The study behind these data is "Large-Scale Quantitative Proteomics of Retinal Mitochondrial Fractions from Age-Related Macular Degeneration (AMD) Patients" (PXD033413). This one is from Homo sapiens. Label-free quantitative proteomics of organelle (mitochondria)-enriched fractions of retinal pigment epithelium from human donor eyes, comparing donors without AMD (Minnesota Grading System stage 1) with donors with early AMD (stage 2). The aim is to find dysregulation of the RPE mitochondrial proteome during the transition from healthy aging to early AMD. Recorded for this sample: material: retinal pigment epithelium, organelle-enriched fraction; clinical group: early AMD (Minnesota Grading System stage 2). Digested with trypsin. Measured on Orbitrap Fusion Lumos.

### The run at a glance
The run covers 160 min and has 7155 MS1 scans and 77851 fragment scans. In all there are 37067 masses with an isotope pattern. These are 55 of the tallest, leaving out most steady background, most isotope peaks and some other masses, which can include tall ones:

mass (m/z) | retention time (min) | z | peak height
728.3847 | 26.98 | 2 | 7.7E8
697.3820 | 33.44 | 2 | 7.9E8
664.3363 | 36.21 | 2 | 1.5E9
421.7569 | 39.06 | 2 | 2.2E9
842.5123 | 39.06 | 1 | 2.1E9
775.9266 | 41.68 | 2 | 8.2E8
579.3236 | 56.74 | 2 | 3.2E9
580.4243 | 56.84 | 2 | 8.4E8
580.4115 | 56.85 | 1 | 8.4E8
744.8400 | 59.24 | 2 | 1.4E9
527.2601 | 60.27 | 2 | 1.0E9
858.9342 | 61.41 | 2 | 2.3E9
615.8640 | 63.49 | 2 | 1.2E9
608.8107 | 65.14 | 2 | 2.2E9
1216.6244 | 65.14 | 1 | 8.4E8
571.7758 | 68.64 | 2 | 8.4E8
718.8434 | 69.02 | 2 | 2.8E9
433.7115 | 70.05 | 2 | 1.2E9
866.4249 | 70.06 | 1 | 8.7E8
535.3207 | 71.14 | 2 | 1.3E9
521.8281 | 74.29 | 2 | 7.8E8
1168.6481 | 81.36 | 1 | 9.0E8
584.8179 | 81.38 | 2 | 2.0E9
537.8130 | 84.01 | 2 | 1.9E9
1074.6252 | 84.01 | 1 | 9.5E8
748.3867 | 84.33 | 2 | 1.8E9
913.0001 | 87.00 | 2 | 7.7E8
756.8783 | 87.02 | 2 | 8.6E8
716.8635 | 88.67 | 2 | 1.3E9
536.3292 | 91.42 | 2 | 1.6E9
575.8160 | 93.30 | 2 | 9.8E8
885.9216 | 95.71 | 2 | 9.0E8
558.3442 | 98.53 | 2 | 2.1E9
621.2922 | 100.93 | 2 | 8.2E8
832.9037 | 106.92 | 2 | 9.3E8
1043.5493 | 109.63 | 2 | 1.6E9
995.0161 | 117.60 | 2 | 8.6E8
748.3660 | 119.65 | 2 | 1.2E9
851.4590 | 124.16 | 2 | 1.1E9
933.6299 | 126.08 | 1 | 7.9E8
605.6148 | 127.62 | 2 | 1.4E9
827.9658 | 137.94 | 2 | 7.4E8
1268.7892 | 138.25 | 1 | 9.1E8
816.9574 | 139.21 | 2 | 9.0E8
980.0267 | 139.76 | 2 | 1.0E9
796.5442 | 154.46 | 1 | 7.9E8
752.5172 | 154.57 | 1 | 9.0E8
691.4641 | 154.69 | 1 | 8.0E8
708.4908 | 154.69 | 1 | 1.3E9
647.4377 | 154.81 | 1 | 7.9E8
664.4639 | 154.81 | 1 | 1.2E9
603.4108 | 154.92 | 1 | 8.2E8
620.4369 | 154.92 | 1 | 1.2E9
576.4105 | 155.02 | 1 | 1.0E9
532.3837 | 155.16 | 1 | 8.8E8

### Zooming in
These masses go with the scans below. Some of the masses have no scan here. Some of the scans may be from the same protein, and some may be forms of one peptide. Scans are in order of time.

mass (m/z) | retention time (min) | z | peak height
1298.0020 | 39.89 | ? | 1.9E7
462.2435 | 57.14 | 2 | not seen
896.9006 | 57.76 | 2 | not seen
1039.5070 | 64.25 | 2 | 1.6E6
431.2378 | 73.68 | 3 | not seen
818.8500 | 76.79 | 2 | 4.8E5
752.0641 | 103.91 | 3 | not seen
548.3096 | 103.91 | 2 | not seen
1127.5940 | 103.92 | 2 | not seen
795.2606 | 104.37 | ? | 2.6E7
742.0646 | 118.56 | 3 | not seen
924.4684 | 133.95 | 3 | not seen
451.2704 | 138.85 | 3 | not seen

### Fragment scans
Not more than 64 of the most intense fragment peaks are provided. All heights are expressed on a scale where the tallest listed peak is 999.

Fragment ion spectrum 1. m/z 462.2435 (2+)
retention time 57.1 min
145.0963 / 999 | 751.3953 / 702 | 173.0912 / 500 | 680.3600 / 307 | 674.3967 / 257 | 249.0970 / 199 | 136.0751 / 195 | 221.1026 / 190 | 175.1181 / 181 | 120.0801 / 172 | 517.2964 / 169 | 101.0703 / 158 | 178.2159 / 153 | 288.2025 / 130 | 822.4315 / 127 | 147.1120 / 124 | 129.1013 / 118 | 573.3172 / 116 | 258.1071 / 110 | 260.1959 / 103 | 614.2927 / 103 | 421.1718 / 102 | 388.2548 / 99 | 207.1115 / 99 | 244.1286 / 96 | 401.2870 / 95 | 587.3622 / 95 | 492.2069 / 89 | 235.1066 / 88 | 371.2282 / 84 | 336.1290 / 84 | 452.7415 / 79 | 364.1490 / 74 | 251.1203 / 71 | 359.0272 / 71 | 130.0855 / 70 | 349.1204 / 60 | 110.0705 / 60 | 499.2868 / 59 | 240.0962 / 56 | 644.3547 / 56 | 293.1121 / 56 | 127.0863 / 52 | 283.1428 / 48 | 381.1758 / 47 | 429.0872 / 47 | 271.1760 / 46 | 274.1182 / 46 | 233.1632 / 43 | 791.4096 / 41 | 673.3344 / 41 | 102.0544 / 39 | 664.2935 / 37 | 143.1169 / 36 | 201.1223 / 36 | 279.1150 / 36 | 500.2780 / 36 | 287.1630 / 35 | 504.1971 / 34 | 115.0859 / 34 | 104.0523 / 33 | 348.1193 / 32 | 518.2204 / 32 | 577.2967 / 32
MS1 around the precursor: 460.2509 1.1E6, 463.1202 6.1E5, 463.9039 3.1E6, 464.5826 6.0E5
Possible identities:
- TAAYEQLK (99%)
Fragment ions: {"145.10": "a2", "751.40": "y6", "173.09": "b2", "680.36": "y5", "136.08": "imm Y", "517.30": "y4", "101.07": "imm Q", "822.43": "y7", "147.11": "y1", "129.10": "y1-H2O", "258.11": "internal EQ", "260.20": "y2", "421.17": "internal YEQ", "388.25": "y3", "207.11": "internal AY-CO", "244.13": "b3", "492.21": "internal AYEQ", "235.11": "internal AY", "371.23": "y3-NH3", "364.15": "internal AYE", "130.09": "y1-NH3", "499.29": "y4-H2O", "240.10": "internal EQ-H2O", "293.11": "internal YE", "102.05": "imm E", "664.29": "b6", "518.22": "b5-H2O"}

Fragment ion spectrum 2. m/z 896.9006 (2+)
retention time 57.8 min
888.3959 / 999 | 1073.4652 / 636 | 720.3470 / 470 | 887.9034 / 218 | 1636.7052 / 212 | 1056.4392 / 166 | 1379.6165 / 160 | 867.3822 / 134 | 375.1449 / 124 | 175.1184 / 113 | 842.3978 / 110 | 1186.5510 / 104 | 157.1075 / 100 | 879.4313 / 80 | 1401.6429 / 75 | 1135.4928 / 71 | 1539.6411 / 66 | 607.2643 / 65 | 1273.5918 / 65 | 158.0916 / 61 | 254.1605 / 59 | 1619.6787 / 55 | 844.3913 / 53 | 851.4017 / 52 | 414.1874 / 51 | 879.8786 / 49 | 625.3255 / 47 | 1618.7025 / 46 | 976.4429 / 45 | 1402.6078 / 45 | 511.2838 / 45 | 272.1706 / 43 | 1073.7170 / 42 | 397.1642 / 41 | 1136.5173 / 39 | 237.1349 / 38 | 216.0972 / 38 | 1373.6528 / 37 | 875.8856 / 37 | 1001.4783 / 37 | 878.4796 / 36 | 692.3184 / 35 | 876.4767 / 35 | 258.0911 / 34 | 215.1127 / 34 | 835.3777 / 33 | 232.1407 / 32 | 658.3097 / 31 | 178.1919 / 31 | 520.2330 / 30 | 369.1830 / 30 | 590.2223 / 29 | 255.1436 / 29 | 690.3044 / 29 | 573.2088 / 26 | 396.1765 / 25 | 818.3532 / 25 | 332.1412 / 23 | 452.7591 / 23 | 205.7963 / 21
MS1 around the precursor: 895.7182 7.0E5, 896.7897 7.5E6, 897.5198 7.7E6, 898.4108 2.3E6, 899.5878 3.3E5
Possible identities:
- RPC(cam)PFWNDISQC(cam)GR (99%)
Fragment ions: {"888.40": "precursor-NH3++", "1073.47": "b8", "720.35": "y6", "887.90": "precursor-H2O++", "1636.71": "y13", "1056.44": "b8-NH3", "1379.62": "y11", "375.14": "y3-NH3", "175.12": "y1", "1186.55": "b9", "157.11": "y1-H2O", "1401.64": "b11", "1135.49": "y9", "1539.64": "y12", "607.26": "y5", "1273.59": "b10", "158.09": "y1-NH3", "254.16": "b2", "1619.68": "y13-NH3", "844.39": "b6", "414.19": "b3", "1618.70": "b13", "397.16": "b3-NH3", "237.13": "b2-NH3", "216.10": "internal SQ", "1373.65": "a11", "692.32": "b11-H2O++", "258.09": "internal PC(cam)", "215.11": "y2-NH3", "835.38": "y7", "232.14": "y2", "658.31": "b5", "520.23": "y4", "690.30": "y11++", "396.18": "b3-H2O", "818.35": "y7-NH3"}

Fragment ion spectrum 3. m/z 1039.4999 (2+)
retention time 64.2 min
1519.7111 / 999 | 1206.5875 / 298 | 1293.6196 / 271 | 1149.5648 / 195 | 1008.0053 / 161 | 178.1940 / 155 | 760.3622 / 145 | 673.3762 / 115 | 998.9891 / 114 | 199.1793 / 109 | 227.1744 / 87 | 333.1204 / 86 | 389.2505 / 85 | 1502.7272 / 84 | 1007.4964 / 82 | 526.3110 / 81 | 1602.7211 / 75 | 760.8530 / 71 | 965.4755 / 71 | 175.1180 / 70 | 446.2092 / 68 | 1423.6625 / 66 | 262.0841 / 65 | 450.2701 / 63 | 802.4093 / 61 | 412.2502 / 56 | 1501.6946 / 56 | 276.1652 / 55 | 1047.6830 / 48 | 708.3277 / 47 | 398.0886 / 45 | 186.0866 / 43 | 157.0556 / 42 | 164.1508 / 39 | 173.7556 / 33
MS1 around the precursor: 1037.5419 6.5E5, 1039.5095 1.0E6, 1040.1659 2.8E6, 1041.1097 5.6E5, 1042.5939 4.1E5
Possible identities:
- LIANM(ox)PESGPSYEFHLTR (99%)
Fragment ions: {"1519.71": "y13", "1206.59": "y10", "1293.62": "y11", "1149.56": "y9", "1008.01": "precursor-CH4SO++ isotope", "760.36": "y13++", "673.38": "y5", "199.18": "a2", "227.17": "b2", "333.12": "internal ANM(ox)", "389.25": "y3", "1007.50": "precursor-CH4SO++", "526.31": "y4", "965.48": "y7", "175.12": "y1", "262.08": "internal NM(ox)", "802.41": "y6", "412.25": "b4", "1501.69": "y13-H2O", "276.17": "y2", "186.09": "internal AN"}

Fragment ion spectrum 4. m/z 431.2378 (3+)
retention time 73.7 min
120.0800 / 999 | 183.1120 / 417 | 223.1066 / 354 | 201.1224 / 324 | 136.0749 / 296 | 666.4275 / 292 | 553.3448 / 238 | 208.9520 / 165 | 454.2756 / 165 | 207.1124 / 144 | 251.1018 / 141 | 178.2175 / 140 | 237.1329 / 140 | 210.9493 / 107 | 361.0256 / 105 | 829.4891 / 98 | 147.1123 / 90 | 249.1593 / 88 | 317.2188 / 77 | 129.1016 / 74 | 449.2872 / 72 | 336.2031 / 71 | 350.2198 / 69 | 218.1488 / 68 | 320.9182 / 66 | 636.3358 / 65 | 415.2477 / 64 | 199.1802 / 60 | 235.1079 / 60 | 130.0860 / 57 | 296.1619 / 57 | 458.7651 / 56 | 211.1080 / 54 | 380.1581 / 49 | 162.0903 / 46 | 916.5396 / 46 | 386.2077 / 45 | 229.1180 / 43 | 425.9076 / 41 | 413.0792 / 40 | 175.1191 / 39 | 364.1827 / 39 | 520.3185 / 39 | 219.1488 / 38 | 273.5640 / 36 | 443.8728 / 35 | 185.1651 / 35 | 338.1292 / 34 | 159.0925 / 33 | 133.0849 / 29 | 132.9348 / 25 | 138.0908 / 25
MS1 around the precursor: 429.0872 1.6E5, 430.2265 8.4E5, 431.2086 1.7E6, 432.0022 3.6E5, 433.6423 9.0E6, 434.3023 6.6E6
Possible identities:
- EVFSYLVHVAK (99%)
Fragment ions: {"120.08": "imm F", "223.11": "internal SY-CO", "201.12": "a2", "136.07": "imm Y", "666.43": "y6", "553.34": "y5", "454.28": "y4", "207.11": "internal FS-CO", "251.10": "internal SY", "237.13": "internal VH", "829.49": "y7", "147.11": "y1", "317.22": "y3", "129.10": "y1-H2O", "449.29": "internal LVHV", "336.20": "internal VHV", "350.22": "internal LVH", "218.15": "y2", "415.25": "y7++", "235.11": "internal FS", "130.09": "y1-NH3", "458.77": "y8++", "211.11": "b2-H2O", "229.12": "b2", "364.18": "internal SYL"}

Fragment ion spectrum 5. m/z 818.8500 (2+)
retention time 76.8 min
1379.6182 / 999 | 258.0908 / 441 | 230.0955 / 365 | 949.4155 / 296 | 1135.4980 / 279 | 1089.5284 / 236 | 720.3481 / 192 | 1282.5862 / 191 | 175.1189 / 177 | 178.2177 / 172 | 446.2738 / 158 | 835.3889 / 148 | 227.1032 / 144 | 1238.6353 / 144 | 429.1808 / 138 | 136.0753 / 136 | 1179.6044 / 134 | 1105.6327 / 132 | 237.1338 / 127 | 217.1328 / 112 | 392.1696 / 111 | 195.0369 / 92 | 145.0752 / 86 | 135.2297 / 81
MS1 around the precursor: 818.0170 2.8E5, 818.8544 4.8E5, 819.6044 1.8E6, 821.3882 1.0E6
Compared with scan 2, the neutral mass is about 156.10 Da lighter. The peaks in common include that scan's y1, y6, y9 and y11. Moved by the same mass: that scan's b3 to 258.09 (b2 here).
Possible identities:
- PC(cam)PFWNDISQC(cam)GR (99%)
Fragment ions: {"1379.62": "y11", "258.09": "b2", "230.10": "a2", "949.42": "y8", "1135.50": "y9", "720.35": "y6", "175.12": "y1", "392.17": "y3"}

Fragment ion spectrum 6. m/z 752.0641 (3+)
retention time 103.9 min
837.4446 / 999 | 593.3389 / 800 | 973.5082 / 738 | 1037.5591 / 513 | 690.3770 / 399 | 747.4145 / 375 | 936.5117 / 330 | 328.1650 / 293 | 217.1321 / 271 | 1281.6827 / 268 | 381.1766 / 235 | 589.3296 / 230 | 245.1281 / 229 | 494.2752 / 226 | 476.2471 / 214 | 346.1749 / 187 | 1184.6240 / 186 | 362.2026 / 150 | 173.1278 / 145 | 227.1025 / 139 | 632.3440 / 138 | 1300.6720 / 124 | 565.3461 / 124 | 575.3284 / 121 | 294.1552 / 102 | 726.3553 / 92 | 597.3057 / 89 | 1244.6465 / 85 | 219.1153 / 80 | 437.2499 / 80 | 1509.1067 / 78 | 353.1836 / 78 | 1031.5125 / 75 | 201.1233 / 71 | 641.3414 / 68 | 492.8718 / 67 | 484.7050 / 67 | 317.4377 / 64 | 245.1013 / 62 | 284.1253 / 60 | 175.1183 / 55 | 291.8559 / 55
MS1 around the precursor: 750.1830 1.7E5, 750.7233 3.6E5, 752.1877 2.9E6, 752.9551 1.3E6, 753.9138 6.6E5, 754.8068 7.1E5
Possible identities:
- VTVHGVPGPEPFTVFTINGGTK (99%)
Fragment ions: {"837.44": "y8", "593.34": "b6", "973.51": "b10", "1037.56": "y10", "690.38": "y7", "747.41": "b8", "936.51": "y9", "328.17": "internal PFT-H2O", "217.13": "internal PF-CO", "1281.68": "y12", "381.18": "internal PGPE", "589.33": "y6", "245.13": "internal PF", "494.28": "b5", "476.25": "y5", "346.17": "internal PFT", "1184.62": "y11", "362.20": "y4", "173.13": "a2", "227.10": "internal PE", "632.34": "y12-H2O++", "1300.67": "b13-H2O", "565.35": "a6", "575.33": "b6-H2O", "294.16": "internal VHG", "437.25": "b4", "201.12": "b2", "641.34": "y12++", "284.13": "internal GPE"}

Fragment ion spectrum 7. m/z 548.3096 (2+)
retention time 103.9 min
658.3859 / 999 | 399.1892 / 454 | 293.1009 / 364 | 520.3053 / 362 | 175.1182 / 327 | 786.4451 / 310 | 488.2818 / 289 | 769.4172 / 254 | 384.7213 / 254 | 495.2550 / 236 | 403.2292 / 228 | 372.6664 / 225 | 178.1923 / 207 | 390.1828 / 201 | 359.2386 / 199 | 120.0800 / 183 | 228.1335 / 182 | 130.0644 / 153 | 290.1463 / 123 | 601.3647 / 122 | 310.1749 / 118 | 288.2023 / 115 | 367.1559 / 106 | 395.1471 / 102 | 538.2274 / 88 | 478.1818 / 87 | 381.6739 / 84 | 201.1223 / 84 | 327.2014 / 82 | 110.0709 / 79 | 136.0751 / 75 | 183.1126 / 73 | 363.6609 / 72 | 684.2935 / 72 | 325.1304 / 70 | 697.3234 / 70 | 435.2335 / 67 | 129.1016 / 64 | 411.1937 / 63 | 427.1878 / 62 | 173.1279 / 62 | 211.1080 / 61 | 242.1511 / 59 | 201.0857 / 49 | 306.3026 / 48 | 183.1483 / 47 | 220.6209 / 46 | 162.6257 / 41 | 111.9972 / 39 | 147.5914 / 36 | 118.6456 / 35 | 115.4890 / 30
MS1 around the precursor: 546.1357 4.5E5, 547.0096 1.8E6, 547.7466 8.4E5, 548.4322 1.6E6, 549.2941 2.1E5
Possible identities:
- (pyro)-QVVQGLEALR (99%)
Fragment ions: {"658.39": "y6", "175.12": "y1", "786.45": "y7", "488.28": "y4", "769.42": "y7-NH3", "384.72": "y7-H2O++", "495.26": "b5", "359.24": "y3", "228.13": "internal VQ", "601.36": "y5", "310.17": "b3", "288.20": "y2", "327.20": "internal VVQ", "183.11": "a2", "211.11": "b2", "201.09": "internal EA"}

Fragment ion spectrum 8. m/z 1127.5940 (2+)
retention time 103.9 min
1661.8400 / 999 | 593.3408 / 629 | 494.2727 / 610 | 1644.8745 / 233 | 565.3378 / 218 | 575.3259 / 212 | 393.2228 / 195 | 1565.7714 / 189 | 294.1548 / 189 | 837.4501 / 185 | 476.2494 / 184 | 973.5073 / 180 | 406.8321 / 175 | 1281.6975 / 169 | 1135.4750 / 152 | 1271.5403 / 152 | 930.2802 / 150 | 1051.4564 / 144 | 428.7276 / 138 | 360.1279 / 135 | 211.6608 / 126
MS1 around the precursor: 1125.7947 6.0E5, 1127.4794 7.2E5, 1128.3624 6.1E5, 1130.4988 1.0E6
Same neutral mass as scan 6, in a different charge state and at about the same time. Shared peaks include scan 6's b5, b6, b10, y5, y8 and y12.
Possible identities:
- VTVHGVPGPEPFTVFTINGGTK (60%)
Fragment ions: {"1661.84": "y16", "593.34": "b6", "494.27": "b5", "575.33": "b6-H2O", "393.22": "internal VHGV", "294.15": "internal VHG", "837.45": "y8", "476.25": "y5", "973.51": "b10", "1281.70": "y12"}

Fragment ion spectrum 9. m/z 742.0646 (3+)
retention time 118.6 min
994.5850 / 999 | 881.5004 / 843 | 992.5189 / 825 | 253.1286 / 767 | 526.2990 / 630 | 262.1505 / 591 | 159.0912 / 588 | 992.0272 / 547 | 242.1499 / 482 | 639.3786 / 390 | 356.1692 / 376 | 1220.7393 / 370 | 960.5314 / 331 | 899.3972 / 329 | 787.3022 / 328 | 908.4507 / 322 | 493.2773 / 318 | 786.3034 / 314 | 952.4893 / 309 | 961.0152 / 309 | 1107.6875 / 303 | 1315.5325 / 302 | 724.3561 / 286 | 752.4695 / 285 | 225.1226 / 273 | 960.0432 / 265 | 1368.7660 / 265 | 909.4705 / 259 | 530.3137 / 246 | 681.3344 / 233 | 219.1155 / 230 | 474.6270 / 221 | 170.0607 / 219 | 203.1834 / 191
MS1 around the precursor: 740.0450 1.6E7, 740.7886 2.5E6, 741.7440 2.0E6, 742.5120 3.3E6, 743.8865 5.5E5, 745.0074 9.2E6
Possible identities:
- IQDEENKM(ox)LLLEILHEIK (90%)
Fragment ions: {"994.59": "y8", "881.50": "y7", "526.30": "y4", "992.03": "y16++", "242.15": "b2", "639.38": "y5", "1220.74": "y10", "493.28": "internal EILH", "1107.69": "y9", "752.47": "y6", "225.12": "b2-NH3", "909.47": "b15-H2O++"}
Further peaks fit a co-eluting peptide: AHFPLDVQWNDLDYMDSR (3+), giving y2 262.15, b3 356.17, b6 681.33, y6 786.30, y7 899.40

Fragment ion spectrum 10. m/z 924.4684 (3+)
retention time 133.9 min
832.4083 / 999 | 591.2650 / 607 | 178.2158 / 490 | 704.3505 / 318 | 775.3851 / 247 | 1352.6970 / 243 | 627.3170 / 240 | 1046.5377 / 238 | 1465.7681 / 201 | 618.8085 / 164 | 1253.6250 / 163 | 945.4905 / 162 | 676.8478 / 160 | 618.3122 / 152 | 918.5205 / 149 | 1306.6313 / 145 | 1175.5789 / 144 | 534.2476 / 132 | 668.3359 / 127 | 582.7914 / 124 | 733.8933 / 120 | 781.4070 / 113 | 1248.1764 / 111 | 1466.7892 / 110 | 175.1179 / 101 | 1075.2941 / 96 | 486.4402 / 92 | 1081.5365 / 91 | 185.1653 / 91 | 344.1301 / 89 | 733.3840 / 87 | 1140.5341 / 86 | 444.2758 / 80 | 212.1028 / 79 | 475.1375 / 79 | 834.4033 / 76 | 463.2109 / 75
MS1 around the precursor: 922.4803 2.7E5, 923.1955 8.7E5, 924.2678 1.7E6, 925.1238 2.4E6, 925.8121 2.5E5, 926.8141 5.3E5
Possible identities:
- IVGC(cam)THITAQTAVLMETLGALGAQC(cam)R (99%)
Fragment ions: {"832.41": "y8", "591.27": "y5", "704.35": "y6", "775.39": "y7", "1352.70": "b13", "627.32": "b12++", "1046.54": "y10", "1465.77": "b14", "618.81": "b12-NH3++", "1253.63": "b12", "945.49": "y9", "676.85": "b13++", "618.31": "b12-H2O++", "1306.63": "y12", "1175.58": "y11", "534.25": "y4", "668.34": "b13-NH3++", "582.79": "b11-H2O++", "781.41": "b7", "175.12": "y1", "1081.54": "b10", "185.17": "a2", "733.38": "b14++", "463.21": "y3"}

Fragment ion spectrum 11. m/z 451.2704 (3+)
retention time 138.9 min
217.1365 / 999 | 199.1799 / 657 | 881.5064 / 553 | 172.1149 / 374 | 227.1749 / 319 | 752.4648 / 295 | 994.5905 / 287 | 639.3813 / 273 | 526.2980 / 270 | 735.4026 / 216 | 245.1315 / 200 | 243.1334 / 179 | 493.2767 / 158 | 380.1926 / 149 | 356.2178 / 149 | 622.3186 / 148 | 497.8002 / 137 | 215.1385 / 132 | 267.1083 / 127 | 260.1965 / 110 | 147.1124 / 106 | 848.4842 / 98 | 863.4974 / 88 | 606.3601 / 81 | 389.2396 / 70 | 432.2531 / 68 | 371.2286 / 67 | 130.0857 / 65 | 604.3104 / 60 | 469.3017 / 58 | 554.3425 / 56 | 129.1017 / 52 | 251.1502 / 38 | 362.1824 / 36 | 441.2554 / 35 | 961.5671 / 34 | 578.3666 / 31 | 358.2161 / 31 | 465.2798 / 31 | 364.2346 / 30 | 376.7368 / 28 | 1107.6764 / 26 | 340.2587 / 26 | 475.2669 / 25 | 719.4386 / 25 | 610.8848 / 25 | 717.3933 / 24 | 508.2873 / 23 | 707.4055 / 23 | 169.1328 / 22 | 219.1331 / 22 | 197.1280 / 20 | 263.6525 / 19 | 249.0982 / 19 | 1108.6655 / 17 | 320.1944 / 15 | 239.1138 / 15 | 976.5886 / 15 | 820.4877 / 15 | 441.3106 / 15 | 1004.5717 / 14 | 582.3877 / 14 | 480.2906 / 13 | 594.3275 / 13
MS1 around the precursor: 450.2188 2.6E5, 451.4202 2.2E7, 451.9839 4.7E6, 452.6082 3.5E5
Against scan 9, this peptide measures about 872.38 Da lighter. The peaks in common include that scan's y4, y5, y6, y7, y8 and y9.
Possible identities:
- MLLLEILHEIK (99%)
Fragment ions: {"217.14": "a2", "199.18": "internal LL-CO", "881.51": "y7", "227.17": "internal LL", "752.46": "y6", "994.59": "y8", "639.38": "y5", "526.30": "y4", "245.13": "b2", "243.13": "internal LE", "493.28": "internal EILH", "380.19": "internal LHE", "356.22": "internal LLE", "497.80": "y8++", "215.14": "internal LE-CO", "267.11": "internal HE", "260.20": "y2", "147.11": "y1", "863.50": "y7-H2O", "389.24": "y3", "432.25": "y7-H2O++", "371.23": "y3-H2O", "130.09": "y1-NH3", "469.30": "internal LLLE", "554.34": "y9++", "129.10": "y1-H2O", "251.15": "internal LH", "362.18": "internal LHE-H2O", "441.26": "y7++", "358.22": "b3", "364.23": "internal ILH", "376.74": "y6++", "1107.68": "y9", "340.26": "internal LLL", "610.88": "y10++", "508.29": "y4-H2O", "263.65": "y4++", "249.10": "internal HE-H2O", "320.19": "y5++", "239.11": "internal HE-CO", "976.59": "y8-H2O"}

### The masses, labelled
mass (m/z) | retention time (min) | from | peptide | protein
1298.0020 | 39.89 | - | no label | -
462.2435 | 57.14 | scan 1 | TAAYEQLK | SACM1L
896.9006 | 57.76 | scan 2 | RPC(cam)PFWNDISQC(cam)GR | ERO1A
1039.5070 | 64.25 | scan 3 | LIANM(ox)PESGPSYEFHLTR | ERO1A
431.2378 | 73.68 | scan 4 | EVFSYLVHVAK | PLCE1
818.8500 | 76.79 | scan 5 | PC(cam)PFWNDISQC(cam)GR | ERO1A
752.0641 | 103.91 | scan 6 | VTVHGVPGPEPFTVFTINGGTK | PLCE1
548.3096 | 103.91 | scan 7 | (pyro)-QVVQGLEALR | KLC3
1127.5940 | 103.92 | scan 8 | VTVHGVPGPEPFTVFTINGGTK (uncertain) | PLCE1, if the peptide is right
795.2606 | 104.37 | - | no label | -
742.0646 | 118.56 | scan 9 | IQDEENKM(ox)LLLEILHEIK | ERO1A
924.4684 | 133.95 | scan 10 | IVGC(cam)THITAQTAVLMETLGALGAQC(cam)R | AHCYL2
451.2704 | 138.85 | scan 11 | MLLLEILHEIK | ERO1A

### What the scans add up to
- Scans 2, 3, 5, 9 and 11: 5 peptides of ERO1-like protein alpha (ERO1A, Q96HE7). These scans cover residues 83-96, 335-352 and 420-437 of its 468 residues.
- Scans 4 and 6: 2 peptides of 1-phosphatidylinositol 4,5-bisphosphate phosphodiesterase epsilon-1 (PLCE1, Q9P212). These scans cover residues 623-633 and 2016-2037 of its 2302 residues. Scan 8 may belong here too.